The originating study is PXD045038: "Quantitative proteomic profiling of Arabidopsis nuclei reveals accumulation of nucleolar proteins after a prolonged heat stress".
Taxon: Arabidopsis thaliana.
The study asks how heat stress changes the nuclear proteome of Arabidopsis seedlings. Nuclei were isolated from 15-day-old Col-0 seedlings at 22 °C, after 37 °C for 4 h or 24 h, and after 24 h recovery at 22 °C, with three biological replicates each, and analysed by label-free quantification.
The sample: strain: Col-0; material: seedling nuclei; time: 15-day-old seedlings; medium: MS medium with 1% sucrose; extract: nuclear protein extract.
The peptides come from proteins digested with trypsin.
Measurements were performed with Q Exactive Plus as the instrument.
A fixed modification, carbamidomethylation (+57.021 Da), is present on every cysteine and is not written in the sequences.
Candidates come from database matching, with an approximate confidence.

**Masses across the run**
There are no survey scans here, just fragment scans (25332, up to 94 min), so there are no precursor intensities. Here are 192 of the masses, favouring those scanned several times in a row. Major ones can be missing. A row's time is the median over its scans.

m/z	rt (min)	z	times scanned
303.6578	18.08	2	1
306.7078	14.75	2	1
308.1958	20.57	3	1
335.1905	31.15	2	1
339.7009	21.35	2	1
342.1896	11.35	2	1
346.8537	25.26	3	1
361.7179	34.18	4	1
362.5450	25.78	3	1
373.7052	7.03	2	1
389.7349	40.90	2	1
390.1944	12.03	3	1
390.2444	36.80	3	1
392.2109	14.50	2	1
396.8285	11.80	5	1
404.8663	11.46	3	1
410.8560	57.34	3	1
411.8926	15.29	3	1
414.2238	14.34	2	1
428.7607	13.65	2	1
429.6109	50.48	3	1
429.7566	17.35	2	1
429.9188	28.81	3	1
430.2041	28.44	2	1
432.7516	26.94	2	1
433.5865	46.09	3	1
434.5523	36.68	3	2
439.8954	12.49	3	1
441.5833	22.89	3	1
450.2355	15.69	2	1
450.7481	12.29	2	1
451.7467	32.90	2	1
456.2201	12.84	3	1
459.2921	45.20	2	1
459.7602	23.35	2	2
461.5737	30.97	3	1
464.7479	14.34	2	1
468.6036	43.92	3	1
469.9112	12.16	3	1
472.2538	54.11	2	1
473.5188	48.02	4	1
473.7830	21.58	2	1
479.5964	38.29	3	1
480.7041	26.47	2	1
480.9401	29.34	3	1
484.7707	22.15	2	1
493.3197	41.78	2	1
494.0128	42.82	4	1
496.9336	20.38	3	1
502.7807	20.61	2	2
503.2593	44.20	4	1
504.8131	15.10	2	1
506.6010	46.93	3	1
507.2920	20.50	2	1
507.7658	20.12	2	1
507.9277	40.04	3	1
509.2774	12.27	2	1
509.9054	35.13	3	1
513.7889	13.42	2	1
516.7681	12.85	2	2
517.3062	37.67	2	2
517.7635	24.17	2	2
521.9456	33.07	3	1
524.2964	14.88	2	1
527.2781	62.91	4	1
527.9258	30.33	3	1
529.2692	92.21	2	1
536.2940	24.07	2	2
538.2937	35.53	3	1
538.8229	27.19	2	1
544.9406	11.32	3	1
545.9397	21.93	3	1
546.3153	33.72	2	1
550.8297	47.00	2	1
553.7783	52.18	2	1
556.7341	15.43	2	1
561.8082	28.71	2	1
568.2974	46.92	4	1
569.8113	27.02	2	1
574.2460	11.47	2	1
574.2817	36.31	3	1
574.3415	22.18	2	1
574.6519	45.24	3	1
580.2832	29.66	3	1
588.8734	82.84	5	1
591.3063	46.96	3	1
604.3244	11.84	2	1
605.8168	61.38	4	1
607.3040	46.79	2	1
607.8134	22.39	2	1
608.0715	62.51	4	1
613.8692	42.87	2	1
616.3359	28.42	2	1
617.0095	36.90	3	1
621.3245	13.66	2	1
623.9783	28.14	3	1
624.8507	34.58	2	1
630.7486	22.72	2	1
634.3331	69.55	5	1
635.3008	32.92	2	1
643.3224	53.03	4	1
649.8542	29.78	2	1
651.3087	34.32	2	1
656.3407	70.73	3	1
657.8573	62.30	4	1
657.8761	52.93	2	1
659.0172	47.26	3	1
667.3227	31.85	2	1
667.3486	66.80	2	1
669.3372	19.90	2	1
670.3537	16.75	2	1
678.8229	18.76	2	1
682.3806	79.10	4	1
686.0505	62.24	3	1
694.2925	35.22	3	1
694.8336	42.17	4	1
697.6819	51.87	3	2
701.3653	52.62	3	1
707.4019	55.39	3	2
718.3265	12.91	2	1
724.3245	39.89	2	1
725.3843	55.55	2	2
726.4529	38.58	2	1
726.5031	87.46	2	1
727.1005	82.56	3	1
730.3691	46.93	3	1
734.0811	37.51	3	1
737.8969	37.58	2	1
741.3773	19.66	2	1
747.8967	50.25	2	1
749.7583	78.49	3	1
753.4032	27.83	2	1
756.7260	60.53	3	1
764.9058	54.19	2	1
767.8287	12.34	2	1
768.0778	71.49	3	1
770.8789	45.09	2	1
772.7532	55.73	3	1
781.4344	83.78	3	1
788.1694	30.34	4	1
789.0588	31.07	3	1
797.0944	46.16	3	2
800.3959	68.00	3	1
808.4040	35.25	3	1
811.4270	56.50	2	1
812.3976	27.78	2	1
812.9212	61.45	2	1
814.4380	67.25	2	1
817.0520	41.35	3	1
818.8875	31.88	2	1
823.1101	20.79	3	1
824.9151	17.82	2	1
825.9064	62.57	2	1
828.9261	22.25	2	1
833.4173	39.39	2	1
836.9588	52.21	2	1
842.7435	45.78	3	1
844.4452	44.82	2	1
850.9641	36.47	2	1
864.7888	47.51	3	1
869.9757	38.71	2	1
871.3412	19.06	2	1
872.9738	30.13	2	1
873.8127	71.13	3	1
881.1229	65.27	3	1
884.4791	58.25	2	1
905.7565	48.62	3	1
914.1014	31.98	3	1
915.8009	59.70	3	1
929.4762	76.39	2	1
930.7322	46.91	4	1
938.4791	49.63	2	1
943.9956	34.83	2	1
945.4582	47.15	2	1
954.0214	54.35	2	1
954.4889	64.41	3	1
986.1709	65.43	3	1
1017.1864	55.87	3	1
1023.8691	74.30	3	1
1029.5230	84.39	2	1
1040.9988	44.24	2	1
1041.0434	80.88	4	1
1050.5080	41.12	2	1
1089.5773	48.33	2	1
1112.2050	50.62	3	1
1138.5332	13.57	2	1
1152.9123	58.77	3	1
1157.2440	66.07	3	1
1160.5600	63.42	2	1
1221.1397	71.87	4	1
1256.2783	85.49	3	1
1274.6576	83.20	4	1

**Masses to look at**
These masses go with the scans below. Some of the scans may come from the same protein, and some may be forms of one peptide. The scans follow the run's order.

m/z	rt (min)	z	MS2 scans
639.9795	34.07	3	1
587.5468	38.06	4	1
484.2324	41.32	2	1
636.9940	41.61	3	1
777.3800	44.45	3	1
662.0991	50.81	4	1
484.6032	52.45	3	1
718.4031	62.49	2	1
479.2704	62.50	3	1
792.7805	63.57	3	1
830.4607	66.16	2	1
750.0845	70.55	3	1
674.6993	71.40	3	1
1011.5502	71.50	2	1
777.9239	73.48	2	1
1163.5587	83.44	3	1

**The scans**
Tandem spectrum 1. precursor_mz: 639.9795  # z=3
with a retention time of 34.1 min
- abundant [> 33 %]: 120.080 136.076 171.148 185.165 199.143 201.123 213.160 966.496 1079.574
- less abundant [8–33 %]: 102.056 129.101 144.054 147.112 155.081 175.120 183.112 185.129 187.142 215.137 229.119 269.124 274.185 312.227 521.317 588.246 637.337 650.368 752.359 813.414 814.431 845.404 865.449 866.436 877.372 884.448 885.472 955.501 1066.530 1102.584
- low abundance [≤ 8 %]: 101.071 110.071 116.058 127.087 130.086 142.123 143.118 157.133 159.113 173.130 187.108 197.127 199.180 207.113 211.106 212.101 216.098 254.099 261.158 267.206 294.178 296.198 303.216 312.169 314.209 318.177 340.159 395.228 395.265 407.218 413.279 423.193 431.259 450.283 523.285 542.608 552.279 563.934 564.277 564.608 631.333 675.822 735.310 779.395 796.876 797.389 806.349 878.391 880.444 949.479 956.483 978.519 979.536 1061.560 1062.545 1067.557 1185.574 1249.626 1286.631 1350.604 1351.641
Putative IDs: {"EVPGNATM(+15.99)FAAYEAFKR": "very strong, 99%"}
Protein: Mitochondrial carnitine/acylcarnitine carrier-like protein (BOU, Q93XM7)
Interpreted peaks: 201.12: a2 | 120.08: imm(F) | 136.08: imm(Y) | 884.45: y7 | 813.41: y6 | 175.12: y1 | 866.44: y7-18 | 521.32: y4 | 588.25: internal-PGNATM(+15.99) | 650.37: y5 | 269.12: internal-PGN | 955.50: y8 | 1102.58: y9 | 102.06: a1 | 229.12: b2 | 845.40: y15^2+ | 211.11: b2-18 | 261.16: y4^2+ | 796.88: y14^2+ | 303.22: y2 | 675.82: y11^2+ | 450.28: y3 | 1249.63: y10 | 407.22: y6^2+
Likely also present: VVITIDNQTFK, 2+, precursor 639.36. Ions: 147.11: y1 | 199.14: b2 | 312.23: b3 | 395.23: y3 | 413.28: b4 | 523.29: y4 | 752.36: y6 | 966.50: y8 | 1079.57: y9

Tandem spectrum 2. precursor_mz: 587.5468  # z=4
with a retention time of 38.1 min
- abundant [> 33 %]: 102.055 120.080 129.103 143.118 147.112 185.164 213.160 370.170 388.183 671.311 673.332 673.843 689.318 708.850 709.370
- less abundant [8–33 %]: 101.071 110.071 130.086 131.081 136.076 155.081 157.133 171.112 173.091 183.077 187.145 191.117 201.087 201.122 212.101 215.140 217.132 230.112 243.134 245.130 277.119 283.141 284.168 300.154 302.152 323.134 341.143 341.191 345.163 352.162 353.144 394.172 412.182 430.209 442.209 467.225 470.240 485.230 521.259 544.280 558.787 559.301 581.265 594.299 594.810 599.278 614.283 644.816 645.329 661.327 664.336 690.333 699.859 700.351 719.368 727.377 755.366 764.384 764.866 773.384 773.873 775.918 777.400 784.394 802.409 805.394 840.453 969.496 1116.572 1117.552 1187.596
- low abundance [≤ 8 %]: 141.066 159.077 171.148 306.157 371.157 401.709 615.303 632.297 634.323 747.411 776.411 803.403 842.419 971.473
Putative IDs: {"QTSAPFGLEAGTAFELKEEGHK": "very strong, 99%"}
Protein: Jacalin-related lectin 33 (JAL33, O04311)
Interpreted peaks: 120.08: imm(F) | 689.32: b7 | 671.31: b7-18 | 129.10: y1-18 | 708.85: y13^2+ | 102.06: imm(E) | 673.33: y12^2+ | 143.12: internal-GL-28 | 709.37: y6-18 | 370.17: b4-18 | 147.11: y1 | 388.18: b4 | 773.38: y14^2+ | 840.45: y7 | 212.10: b2-18 | 1116.57: y9 | 727.38: y6 | 969.50: y8 | 485.23: b5 | 171.11: internal-GL | 599.28: y5 | 230.11: b2 | 764.38: y14-18^2+ | 243.13: y6^3+ | 130.09: y1-17 | 341.19: y3 | 699.86: y13-18^2+ | 594.30: y10^2+ | 110.07: imm(H) | 764.87: y14-17^2+ | 470.24: y4 | 802.41: b8 | 558.79: y9^2+ | 644.82: y11^2+ | 1187.60: y10 | 183.08: internal-EA-18 | 467.23: b5-18 | 173.09: internal-TA | 131.08: internal-SA-28 | 784.39: b8-18 | 700.35: y13-17^2+ | 581.27: y5-18 | 664.34: y12-18^2+ | 614.28: b6-18 | 101.07: a1 | 300.15: internal-GLE | 277.12: internal-FE | 284.17: y2 | 155.08: internal-TA-18 | 201.09: internal-EA | 661.33: a7 | 632.30: b6 | 159.08: internal-SA | 371.16: b4-17 | 971.47: y18-18^2+ | 141.07: internal-SA-18

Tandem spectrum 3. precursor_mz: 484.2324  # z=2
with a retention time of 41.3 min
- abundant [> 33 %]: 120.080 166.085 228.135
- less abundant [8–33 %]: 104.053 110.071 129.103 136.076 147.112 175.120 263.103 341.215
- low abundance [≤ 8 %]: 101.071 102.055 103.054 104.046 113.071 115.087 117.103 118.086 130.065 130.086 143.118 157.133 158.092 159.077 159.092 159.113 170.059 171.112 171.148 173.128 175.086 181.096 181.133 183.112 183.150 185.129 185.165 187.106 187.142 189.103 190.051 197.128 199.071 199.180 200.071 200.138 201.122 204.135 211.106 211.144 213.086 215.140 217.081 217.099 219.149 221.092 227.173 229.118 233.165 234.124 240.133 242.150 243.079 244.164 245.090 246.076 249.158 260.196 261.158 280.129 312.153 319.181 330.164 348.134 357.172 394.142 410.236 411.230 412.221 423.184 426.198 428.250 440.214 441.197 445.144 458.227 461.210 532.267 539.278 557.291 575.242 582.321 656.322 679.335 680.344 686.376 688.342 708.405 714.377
Putative IDs: {"VQLSEMNF": "very strong, 99%"}
Protein: Cytochrome f (petA, P56771)
Interpreted peaks: 120.08: imm(F) | 228.14: b2 | 166.09: y1 | 104.05: imm(M) | 341.22: b3 | 263.10: y2-17 | 173.13: internal-LS-28 | 312.15: internal-LSE-18 | 280.13: y2 | 201.12: internal-LS | 539.28: b5-18 | 211.11: b2-17 | 102.06: imm(E) | 557.29: b5 | 330.16: internal-LSE | 242.15: internal-QL | 217.08: internal-SE | 428.25: b4 | 410.24: b4-18 | 200.14: a2 | 183.11: internal-LS-18 | 101.07: imm(Q) | 394.14: y3-17 | 199.07: internal-SE-18 | 688.34: b6 | 458.23: internal-QLSE | 411.23: b4-17

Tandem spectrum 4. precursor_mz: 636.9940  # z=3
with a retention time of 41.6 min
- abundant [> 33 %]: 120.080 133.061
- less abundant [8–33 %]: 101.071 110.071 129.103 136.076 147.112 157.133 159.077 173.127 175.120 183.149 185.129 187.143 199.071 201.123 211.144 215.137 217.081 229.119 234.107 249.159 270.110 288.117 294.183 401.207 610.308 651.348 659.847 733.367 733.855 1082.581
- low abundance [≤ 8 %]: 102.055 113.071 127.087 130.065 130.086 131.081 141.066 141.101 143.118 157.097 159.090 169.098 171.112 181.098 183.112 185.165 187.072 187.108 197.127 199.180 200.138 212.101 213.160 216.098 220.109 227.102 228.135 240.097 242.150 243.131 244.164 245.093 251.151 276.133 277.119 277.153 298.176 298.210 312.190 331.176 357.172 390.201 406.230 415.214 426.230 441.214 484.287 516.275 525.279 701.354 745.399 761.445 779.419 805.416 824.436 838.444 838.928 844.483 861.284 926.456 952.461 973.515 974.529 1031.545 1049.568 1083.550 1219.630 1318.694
Putative IDs: {"ASELLHQFGVHVM(+15.99)PLTN": "very strong, 99%"}
Protein: Jacalin-related lectin 33 (JAL33, O04311)
Interpreted peaks: 133.06: y1 | 120.08: imm(F) | 234.11: y2 | 733.37: b13^2+ | 110.07: imm(H) | 129.10: internal-GV-28 | 183.15: internal-PL-28 | 217.08: y2-17 | 610.31: b11^2+ | 159.08: b2 | 294.18: internal-PLT-18 | 101.07: imm(Q) | 270.11: b3-18 | 288.12: b3 | 211.14: internal-PL | 401.21: b4 | 651.35: b6 | 659.85: b12^2+ | 1082.58: b10 | 216.10: y2-18 | 779.42: b7 | 102.06: imm(E) | 426.23: y4-18 | 131.08: a2 | 390.20: b7^2+ | 312.19: internal-PLT | 838.44: b15^2+ | 251.15: internal-LH | 276.13: internal-QF | 1219.63: b11 | 141.07: b2-18 | 1318.69: b12 | 157.10: internal-GV | 926.46: b8

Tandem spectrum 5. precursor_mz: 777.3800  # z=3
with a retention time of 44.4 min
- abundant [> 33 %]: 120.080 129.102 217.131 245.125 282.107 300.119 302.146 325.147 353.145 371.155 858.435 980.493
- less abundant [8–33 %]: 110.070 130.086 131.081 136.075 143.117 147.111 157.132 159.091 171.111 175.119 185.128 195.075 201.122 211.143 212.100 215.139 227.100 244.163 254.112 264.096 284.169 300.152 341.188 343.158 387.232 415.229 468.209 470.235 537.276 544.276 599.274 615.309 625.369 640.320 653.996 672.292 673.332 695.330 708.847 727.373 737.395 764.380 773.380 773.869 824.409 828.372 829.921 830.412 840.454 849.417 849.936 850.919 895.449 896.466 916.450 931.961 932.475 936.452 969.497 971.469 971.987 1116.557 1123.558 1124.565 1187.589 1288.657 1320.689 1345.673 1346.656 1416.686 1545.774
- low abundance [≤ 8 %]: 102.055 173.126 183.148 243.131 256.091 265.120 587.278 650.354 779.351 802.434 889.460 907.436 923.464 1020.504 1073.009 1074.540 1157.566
Relative to scan 2, this peptide measures about 17.04 Da lighter. Recurring here: scan 2's y6, y7, y8, y9, y10, y12^2+, y13^2+ and y14^2+. Shifted by that mass: scan 2's b7 to 672.29.
Putative IDs: {"(-17.03)-QTSAPFGLEAGTAFELKEEGHK": "very strong, 99%"}
Protein: Jacalin-related lectin 33 (JAL33, O04311)
Interpreted peaks: 980.49: y18^2+ | 858.44: y16^2+ | 353.15: b4-18 | 300.12: b3 | 371.16: b4 | 120.08: imm(F) | 129.10: y1-18 | 282.11: b3-18 | 773.38: y14^2+ | 931.96: y17^2+ | 147.11: y1 | 544.28: internal-PFGLE | 343.16: a4 | 1116.56: y9 | 971.99: y18-17^2+ | 1345.67: y12 | 341.19: y3 | 708.85: y13^2+ | 599.27: y5 | 727.37: y6 | 171.11: internal-GL | 840.45: y7 | 110.07: imm(H) | 1416.69: y13 | 1187.59: y10 | 969.50: y8 | 673.33: y12^2+ | 470.24: y4 | 143.12: internal-GL-28 | 615.31: internal-PFGLEA | 764.38: y14-18^2+ | 195.08: b2-18 | 849.42: y16-18^2+ | 130.09: y1-17 | 849.94: y16-17^2+ | 829.92: y15^2+ | 215.14: internal-LE-28 | 1545.77: y14 | 300.15: internal-GLE | 672.29: b7 | 284.17: y2 | 1288.66: y11 | 468.21: b5 | 102.06: imm(E) | 243.13: internal-LE | 923.46: y17-17^2+

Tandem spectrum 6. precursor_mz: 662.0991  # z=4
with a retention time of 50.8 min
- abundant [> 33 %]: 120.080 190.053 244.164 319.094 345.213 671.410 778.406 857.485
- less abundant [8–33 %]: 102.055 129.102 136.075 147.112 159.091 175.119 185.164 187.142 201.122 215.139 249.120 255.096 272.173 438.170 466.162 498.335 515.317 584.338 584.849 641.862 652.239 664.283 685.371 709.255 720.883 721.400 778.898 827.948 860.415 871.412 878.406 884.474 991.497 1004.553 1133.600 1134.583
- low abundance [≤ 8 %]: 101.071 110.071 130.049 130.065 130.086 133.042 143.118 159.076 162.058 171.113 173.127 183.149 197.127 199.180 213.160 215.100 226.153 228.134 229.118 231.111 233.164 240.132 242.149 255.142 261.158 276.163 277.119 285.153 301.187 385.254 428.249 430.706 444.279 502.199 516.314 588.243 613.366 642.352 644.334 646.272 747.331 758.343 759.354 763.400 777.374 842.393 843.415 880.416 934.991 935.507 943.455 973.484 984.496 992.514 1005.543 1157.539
Putative IDs: {"EKGGYEITIVDASN(+0.98)GREVIDIIPR": "very strong, 98%"}
Protein: Cytochrome f (petA, P56771)
Interpreted peaks: 778.41: y14^2+ | 136.08: imm(Y) | 498.34: y4 | 827.95: y15^2+ | 584.34: y10^2+ | 720.88: y13^2+ | 685.37: y12^2+ | 860.42: b8-18 | 175.12: y1 | 878.41: b8 | 991.50: b9 | 272.17: y2 | 664.28: b6 | 641.86: y11^2+ | 102.06: a1 | 884.47: y16^2+ | 646.27: b6-18 | 777.37: b7 | 255.14: y2-17 | 973.48: b9-18 | 934.99: y17^2+ | 613.37: y5 | 759.35: b7-18 | 428.25: y11^3+ | 240.13: b2-18 | 430.71: b8-18^2+ | 385.25: y3

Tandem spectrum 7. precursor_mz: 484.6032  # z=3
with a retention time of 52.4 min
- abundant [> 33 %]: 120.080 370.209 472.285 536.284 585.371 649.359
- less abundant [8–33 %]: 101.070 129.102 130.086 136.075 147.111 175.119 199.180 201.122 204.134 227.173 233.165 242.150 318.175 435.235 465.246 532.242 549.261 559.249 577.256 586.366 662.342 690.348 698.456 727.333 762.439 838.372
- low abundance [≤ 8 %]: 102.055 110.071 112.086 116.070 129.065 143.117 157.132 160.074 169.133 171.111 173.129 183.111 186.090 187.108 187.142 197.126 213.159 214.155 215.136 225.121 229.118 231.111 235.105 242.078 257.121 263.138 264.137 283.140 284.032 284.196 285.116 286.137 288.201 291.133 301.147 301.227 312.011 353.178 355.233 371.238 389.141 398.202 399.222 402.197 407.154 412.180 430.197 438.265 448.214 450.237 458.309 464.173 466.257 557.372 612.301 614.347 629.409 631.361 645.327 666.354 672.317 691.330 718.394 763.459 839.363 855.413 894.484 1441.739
Putative IDs: {"IFGSDGLIITM(+15.99)LR": "very strong, 99%"}
Protein: Jacalin-related lectin 33 (JAL33, O04311)
Interpreted peaks: 120.08: imm(F) | 536.28: y4 | 649.36: y5 | 585.37: y5-64 | 472.29: y4-64 | 318.18: b3 | 233.17: a2 | 577.26: b6 | 762.44: y6 | 175.12: y1 | 549.26: a6 | 662.34: a7 | 690.35: b7 | 559.25: b6-18 | 435.24: y3 | 407.15: internal-FGSD | 288.20: y2 | 286.14: internal-DGL | 672.32: b7-18 | 438.27: y7^2+ | 284.20: internal-GLI | 112.09: imm(R-17) | 631.36: y5-18 | 371.24: y3-64 | 399.22: internal-DGLI

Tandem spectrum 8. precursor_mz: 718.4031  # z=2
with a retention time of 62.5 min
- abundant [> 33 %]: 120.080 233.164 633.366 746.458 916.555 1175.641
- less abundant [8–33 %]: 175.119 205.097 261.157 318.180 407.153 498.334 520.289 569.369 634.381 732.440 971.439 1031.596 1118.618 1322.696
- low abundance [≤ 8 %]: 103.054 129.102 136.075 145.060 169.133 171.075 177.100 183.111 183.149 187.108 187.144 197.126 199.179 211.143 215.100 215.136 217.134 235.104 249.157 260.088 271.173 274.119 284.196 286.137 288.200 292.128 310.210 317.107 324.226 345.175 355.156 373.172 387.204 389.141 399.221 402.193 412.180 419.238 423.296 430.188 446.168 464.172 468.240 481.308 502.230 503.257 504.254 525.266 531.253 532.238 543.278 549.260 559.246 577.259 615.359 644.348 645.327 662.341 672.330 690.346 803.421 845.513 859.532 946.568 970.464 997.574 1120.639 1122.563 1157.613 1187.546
Relative to scan 7, this peptide measures about 16.00 Da lighter. Recurring here: that scan's b3, b6, b7, y1 and y2. Moved by the same mass: that scan's y3 to 419.24, y4 to 520.29, y5 to 633.37, y6 to 746.46.
Putative IDs: {"IFGSDGLIITMLR": "very strong, 99%"}
Protein: Jacalin-related lectin 33 (JAL33, O04311)
Interpreted peaks: 120.08: imm(F) | 233.16: a2 | 1175.64: y11 | 746.46: y6 | 633.37: y5 | 916.56: y8 | 261.16: b2 | 520.29: y4 | 175.12: y1 | 1031.60: y9 | 1322.70: y12 | 1118.62: y10 | 318.18: b3 | 205.10: internal-FG | 407.15: internal-FGSD | 859.53: y7 | 559.25: b6-18 | 577.26: b6 | 419.24: y3 | 690.35: b7 | 292.13: internal-FGS | 288.20: y2 | 1157.61: y11-18 | 549.26: a6 | 187.14: internal-IT-28 | 672.33: b7-18 | 197.13: internal-IT-18 | 286.14: internal-DGL | 177.10: internal-FG-28 | 271.17: y2-17 | 399.22: internal-DGLI | 260.09: internal-GSD | 284.20: internal-GLI | 145.06: internal-GS | 274.12: internal-FGS-18 | 317.11: internal-GSDG | 373.17: internal-SDGL | 502.23: b5-18 | 803.42: b8 | 503.26: y4-17 | 387.20: b4-18 | 615.36: y5-18 | 215.14: internal-IT

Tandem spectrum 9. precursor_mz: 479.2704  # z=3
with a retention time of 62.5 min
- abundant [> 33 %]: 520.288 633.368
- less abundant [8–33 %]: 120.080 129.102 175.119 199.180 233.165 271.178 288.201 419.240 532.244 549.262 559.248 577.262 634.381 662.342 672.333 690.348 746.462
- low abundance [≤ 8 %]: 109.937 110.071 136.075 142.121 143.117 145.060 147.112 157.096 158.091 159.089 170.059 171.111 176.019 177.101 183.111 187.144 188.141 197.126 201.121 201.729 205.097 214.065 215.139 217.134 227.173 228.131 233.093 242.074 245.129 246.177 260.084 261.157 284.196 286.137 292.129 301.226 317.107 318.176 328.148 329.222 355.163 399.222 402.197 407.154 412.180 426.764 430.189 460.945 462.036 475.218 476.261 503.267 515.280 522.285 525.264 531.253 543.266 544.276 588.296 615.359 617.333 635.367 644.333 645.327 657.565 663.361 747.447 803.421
The same neutral mass as scan 8, in a different charge state and at about the same time. Recurring here: scan 8's b7, b8, y1, y2, y3, y4, y5 and y6.
Putative IDs: {"IFGSDGLIITMLR": "very strong, 99%"}
Protein: Jacalin-related lectin 33 (JAL33, O04311)
Interpreted peaks: 520.29: y4 | 633.37: y5 | 120.08: imm(F) | 175.12: y1 | 419.24: y3 | 746.46: y6 | 199.18: internal-LI-28 | 233.17: a2 | 662.34: a7 | 549.26: a6 | 559.25: b6-18 | 271.18: y2-17 | 690.35: b7 | 577.26: b6 | 288.20: y2 | 672.33: b7-18 | 407.15: internal-FGSD | 205.10: internal-FG | 286.14: internal-DGL | 261.16: b2 | 215.14: internal-IT | 233.09: internal-TM | 284.20: internal-GLI | 187.14: internal-IT-28 | 803.42: b8 | 158.09: y1-17 | 615.36: y5-18 | 318.18: b3 | 227.17: internal-LI | 317.11: internal-GSDG | 143.12: internal-GL-28 | 197.13: internal-IT-18 | 177.10: internal-FG-28 | 292.13: internal-FGS | 245.13: internal-ML | 260.08: internal-GSD | 503.27: y4-17 | 217.13: internal-ML-28 | 242.07: internal-GSD-18 | 171.11: internal-GL | 399.22: internal-DGLI | 145.06: internal-GS

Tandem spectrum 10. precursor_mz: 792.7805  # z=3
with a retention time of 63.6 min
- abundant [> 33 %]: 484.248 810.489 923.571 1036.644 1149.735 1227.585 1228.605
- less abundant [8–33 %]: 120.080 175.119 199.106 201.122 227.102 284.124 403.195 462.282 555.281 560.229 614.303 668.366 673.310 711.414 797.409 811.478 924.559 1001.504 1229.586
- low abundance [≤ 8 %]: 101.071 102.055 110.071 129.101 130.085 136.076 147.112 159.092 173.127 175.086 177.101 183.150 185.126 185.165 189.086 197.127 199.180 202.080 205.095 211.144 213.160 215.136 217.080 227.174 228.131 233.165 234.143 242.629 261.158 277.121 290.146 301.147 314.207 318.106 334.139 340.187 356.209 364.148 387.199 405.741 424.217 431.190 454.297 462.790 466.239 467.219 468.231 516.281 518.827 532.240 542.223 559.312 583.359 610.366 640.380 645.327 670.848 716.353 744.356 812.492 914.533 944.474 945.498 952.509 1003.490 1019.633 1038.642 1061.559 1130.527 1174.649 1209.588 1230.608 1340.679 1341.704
Putative IDs: {"KGALNVGAVLILPEGFELAPPDR": "very strong, 99%"}
Protein: Cytochrome f (petA, P56771)
Interpreted peaks: 484.25: y4 | 1227.59: y11 | 923.57: b10 | 810.49: b9 | 1036.64: b11 | 1149.74: b12 | 555.28: y5 | 175.12: y1 | 284.12: internal-PEG | 120.08: b3-18^2+ | 1001.50: y9 | 668.37: y6 | 227.10: internal-PE | 614.30: y11^2+ | 711.41: b8 | 797.41: y7 | 199.11: internal-PE-28 | 462.28: b10^2+ | 431.19: internal-PEGF | 467.22: y4-17 | 199.18: internal-LI-28 | 405.74: b9^2+ | 1130.53: y10 | 227.17: internal-LI | 466.24: y4-18 | 1340.68: y12 | 944.47: y8 | 518.83: b11^2+ | 185.17: internal-VL-28 | 387.20: y3 | 211.14: internal-LP | 670.85: y12^2+ | 213.16: internal-VL | 356.21: b8^2+ | 334.14: internal-EGF | 583.36: b6 | 183.15: internal-LP-28 | 177.10: internal-GF-28 | 340.19: internal-LPE | 640.38: b7 | 1019.63: b11-17 | 290.15: y2 | 242.63: y4^2+ | 205.10: internal-GF | 1209.59: y11-18 | 102.06: imm(E)

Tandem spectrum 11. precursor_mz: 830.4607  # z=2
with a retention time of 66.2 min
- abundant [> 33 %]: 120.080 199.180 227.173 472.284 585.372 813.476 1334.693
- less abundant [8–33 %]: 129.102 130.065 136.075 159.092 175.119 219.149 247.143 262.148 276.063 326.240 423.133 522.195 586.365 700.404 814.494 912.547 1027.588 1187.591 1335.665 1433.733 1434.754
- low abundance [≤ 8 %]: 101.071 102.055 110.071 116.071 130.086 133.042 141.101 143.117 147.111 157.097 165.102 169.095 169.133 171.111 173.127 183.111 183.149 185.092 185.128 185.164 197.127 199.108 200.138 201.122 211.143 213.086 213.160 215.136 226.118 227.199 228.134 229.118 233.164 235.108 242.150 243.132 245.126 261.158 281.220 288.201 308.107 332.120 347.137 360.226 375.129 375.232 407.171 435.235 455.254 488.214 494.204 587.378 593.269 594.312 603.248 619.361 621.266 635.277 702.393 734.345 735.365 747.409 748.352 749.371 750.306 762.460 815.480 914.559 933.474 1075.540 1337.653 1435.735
Putative IDs: {"LIVFCDVLDIPISR": "very strong, 99%"}
Protein: DEK domain-containing chromatin-associated protein 2 (DEK2, Q84JB7)
Interpreted peaks: 227.17: b2 | 472.28: y4 | 199.18: a2 | 585.37: y5 | 120.08: imm(F) | 813.48: y7 | 1334.69: y11 | 700.40: y6 | 1187.59: y10 | 326.24: b3 | 1027.59: y9 | 175.12: y1 | 912.55: y8 | 1433.73: y12 | 219.15: internal-VF-28 | 423.13: internal-FCD | 522.20: internal-VFCD | 247.14: internal-VF | 262.15: y2 | 276.06: internal-CD | 375.13: internal-CDV | 308.11: internal-FC | 133.04: imm(C(cam)) | 201.12: internal-IS | 213.16: internal-IV | 748.35: b6 | 185.16: internal-IV-28 | 407.17: internal-VFC | 455.25: y4-17 | 183.15: internal-IP-28 | 229.12: internal-LD | 211.14: internal-IP | 183.11: internal-IS-18 | 488.21: internal-CDVL | 173.13: internal-IS-28 | 375.23: y3 | 1075.54: b9 | 245.13: y2-17 | 360.23: internal-IVF | 594.31: y10^2+

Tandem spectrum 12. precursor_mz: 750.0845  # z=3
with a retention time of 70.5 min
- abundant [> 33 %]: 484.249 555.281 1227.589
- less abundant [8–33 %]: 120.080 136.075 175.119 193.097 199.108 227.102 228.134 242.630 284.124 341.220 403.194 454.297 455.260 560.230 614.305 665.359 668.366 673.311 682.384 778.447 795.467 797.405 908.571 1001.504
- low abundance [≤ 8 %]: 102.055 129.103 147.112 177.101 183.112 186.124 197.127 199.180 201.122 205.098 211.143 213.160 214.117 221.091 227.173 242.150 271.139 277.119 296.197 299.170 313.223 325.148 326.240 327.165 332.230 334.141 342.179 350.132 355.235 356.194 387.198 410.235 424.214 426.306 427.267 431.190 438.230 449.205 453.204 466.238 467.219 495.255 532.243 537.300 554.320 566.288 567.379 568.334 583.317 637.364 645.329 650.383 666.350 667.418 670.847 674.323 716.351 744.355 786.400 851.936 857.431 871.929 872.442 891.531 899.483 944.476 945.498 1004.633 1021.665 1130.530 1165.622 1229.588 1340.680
Relative to scan 10, the neutral mass is about 128.09 Da lighter. Recurring here: that scan's y7, y8, y9, y10, y11, y11^2+, y12 and y12^2+. Moved by the same mass: that scan's b6 to 455.26 (b5 here), b8 to 583.32 (b7 here), b10 to 795.47 (b9 here), b11 to 908.57 (b10 here).
Putative IDs: {"GALNVGAVLILPEGFELAPPDR": "very strong, 99%"}
Protein: Cytochrome f (petA, P56771)
Interpreted peaks: 484.25: y4 | 1227.59: y11 | 555.28: y5 | 668.37: y6 | 175.12: y1 | 120.08: imm(F) | 227.10: internal-PE | 1001.50: y9 | 284.12: internal-PEG | 560.23: internal-PEGFE | 797.41: y7 | 228.13: internal-LN | 614.31: y11^2+ | 795.47: b9 | 242.63: y4^2+ | 665.36: b8-17 | 682.38: b8 | 778.45: b9-17 | 908.57: b10 | 455.26: b5 | 199.11: internal-PE-28 | 438.23: b5-17 | 387.20: y3 | 467.22: y4-17 | 466.24: y4-18 | 566.29: b7-17 | 891.53: b10-17 | 242.15: b3 | 356.19: b4 | 227.17: internal-LI | 431.19: internal-PEGF | 1340.68: y12 | 342.18: internal-NVGA | 1130.53: y10 | 944.48: y8 | 199.18: internal-LI-28 | 583.32: b7 | 277.12: internal-FE | 205.10: internal-GF | 427.27: a5 | 177.10: internal-GF-28 | 214.12: internal-NV | 213.16: internal-VL | 670.85: y12^2+ | 102.06: imm(E) | 334.14: internal-EGF | 271.14: internal-NVG | 186.12: internal-NV-28 | 1004.63: b11-17 | 495.26: b6-17 | 299.17: internal-ALN | 211.14: internal-LP | 326.24: internal-VLI

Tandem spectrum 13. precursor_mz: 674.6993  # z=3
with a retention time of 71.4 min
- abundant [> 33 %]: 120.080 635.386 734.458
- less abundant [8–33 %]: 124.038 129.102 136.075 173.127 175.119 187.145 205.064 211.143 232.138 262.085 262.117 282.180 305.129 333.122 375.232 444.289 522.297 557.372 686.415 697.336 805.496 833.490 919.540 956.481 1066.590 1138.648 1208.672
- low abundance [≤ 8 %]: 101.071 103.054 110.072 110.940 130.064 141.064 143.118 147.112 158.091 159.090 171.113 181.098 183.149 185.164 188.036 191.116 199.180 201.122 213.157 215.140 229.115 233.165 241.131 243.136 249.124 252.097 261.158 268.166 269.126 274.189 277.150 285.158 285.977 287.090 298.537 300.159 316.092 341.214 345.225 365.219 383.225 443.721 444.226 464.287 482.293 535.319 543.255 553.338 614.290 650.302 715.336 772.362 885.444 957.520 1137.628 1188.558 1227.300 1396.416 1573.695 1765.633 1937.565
Putative IDs: {"GM(+15.99)GAPLATVAAFNAVLFTVR": "very strong, 99%"}
Protein: Mitochondrial carnitine/acylcarnitine carrier-like protein (BOU, Q93XM7)
Interpreted peaks: 120.08: imm(F) | 635.39: y5 | 734.46: y6 | 522.30: y4 | 919.54: y8 | 175.12: y1 | 262.09: b3 | 805.50: y7 | 333.12: b4 | 1066.59: y9 | 375.23: y3 | 205.06: b2 | 305.13: a4 | 262.12: internal-FN | 1208.67: y11 | 282.18: internal-APL | 211.14: internal-PL | 697.34: b8-18 | 956.48: b11 | 173.13: internal-TV-28 | 1137.63: y10 | 201.12: internal-TV | 614.29: b7 | 885.44: b10 | 274.19: y2 | 183.15: internal-PL-28 | 715.34: b8 | 543.26: b6 | 143.12: internal-VA-28 | 171.11: internal-VA | 185.16: internal-VL-28 | 383.23: internal-PLAT | 261.16: internal-LF | 249.12: internal-FT | 158.09: y1-17 | 141.06: b2-64 | 213.16: internal-VL | 233.17: internal-LF-28 | 482.29: internal-PLATV

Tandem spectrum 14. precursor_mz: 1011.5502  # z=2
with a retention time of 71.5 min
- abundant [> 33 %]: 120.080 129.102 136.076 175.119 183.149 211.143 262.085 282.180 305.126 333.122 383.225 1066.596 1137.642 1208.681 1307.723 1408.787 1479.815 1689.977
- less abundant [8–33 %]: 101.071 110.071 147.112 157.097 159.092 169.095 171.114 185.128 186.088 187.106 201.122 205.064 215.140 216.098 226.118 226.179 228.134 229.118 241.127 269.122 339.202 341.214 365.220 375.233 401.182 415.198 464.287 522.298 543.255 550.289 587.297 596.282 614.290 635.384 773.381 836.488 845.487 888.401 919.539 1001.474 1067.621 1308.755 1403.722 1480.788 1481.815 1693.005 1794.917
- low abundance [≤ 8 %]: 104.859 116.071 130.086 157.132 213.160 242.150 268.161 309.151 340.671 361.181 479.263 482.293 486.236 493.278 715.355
Same neutral mass as scan 13, in a different charge state and at about the same time. Shared peaks include that scan's y1, y3, y4, y5, y8, y9, y10 and y11.
Putative IDs: {"GM(+15.99)GAPLATVAAFNAVLFTVR": "very strong, 99%"}
Protein: Mitochondrial carnitine/acylcarnitine carrier-like protein (BOU, Q93XM7)
Interpreted peaks: 1208.68: y11 | 120.08: imm(F) | 262.09: b3 | 1689.98: y16 | 1408.79: y13 | 1137.64: y10 | 175.12: y1 | 183.15: internal-PL-28 | 305.13: a4 | 333.12: b4 | 1066.60: y9 | 1479.82: y14 | 211.14: internal-PL | 383.23: internal-PLAT | 1307.72: y12 | 282.18: internal-APL | 522.30: y4 | 201.12: internal-TV | 919.54: y8 | 635.38: y5 | 205.06: b2 | 375.23: y3 | 543.26: b6 | 614.29: b7 | 269.12: b4-64 | 339.20: internal-GAPL | 226.12: internal-GAP | 185.13: internal-LA | 596.28: b7-18 | 169.10: internal-AP | 836.49: y16-18^2+ | 171.11: internal-VA | 186.09: internal-NA | 845.49: y16^2+ | 482.29: internal-PLATV | 479.26: b6-64 | 157.13: internal-LA-28 | 242.15: internal-VAA | 715.36: b8 | 213.16: internal-VL

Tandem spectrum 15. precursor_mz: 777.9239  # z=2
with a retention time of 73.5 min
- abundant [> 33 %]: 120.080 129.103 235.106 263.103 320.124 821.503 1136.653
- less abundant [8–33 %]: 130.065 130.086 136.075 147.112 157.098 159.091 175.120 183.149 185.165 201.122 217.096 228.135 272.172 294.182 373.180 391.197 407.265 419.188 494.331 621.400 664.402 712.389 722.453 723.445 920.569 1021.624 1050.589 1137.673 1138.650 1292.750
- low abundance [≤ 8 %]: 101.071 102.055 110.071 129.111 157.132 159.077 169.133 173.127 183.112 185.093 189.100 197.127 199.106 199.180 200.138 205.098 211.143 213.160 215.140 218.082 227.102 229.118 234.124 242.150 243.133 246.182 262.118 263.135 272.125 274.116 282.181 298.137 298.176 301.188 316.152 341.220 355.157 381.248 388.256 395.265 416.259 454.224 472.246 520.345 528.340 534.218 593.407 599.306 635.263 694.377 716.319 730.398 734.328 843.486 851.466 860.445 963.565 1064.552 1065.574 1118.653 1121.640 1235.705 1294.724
Putative IDs: no peptide assigned

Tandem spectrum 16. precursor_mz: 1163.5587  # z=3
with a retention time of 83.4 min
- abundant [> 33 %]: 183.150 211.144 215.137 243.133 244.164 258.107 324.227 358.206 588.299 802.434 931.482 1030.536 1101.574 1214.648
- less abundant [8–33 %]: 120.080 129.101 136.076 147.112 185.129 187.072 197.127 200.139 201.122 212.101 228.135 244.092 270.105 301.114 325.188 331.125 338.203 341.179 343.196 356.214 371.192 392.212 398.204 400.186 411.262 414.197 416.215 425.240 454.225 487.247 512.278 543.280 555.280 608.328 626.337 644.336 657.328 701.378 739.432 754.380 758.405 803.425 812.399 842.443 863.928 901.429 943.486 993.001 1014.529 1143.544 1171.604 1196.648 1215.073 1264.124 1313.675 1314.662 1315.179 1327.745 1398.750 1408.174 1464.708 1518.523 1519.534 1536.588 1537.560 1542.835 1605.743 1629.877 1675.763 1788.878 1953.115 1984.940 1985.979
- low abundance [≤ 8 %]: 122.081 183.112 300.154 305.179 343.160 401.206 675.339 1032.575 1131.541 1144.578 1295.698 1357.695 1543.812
Putative IDs: unassigned

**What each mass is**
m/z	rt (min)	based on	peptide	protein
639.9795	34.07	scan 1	EVPGNATM(+15.99)FAAYEAFKR	BOU
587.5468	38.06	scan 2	QTSAPFGLEAGTAFELKEEGHK	JAL33
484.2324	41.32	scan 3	VQLSEMNF	petA
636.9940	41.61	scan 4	ASELLHQFGVHVM(+15.99)PLTN	JAL33
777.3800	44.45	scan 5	(-17.03)-QTSAPFGLEAGTAFELKEEGHK	JAL33
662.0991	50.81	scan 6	EKGGYEITIVDASN(+0.98)GREVIDIIPR	petA
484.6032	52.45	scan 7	IFGSDGLIITM(+15.99)LR	JAL33
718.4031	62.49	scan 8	IFGSDGLIITMLR	JAL33
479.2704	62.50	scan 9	IFGSDGLIITMLR	JAL33
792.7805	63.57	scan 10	KGALNVGAVLILPEGFELAPPDR	petA
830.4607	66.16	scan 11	LIVFCDVLDIPISR	DEK2
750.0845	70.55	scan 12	GALNVGAVLILPEGFELAPPDR	petA
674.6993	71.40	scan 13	GM(+15.99)GAPLATVAAFNAVLFTVR	BOU
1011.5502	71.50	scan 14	GM(+15.99)GAPLATVAAFNAVLFTVR	BOU
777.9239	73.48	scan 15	unlabelled	-
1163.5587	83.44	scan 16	unlabelled	-

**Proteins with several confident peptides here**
- Scans 1, 13 and 14: 2 peptides of Mitochondrial carnitine/acylcarnitine carrier-like protein (BOU, Q93XM7). These scans cover residues 68-87 and 184-200 of its 300 residues.
- Scans 2, 4, 5, 7, 8 and 9: 3 peptides of Jacalin-related lectin 33 (JAL33, O04311). These scans cover residues 237-249, 255-276 and 284-300 of its 300 residues.
- Scans 3, 6, 10 and 12: 4 peptides of Cytochrome f (petA, P56771). These scans cover residues 101-123, 221-244 and 313-320 of its 320 residues.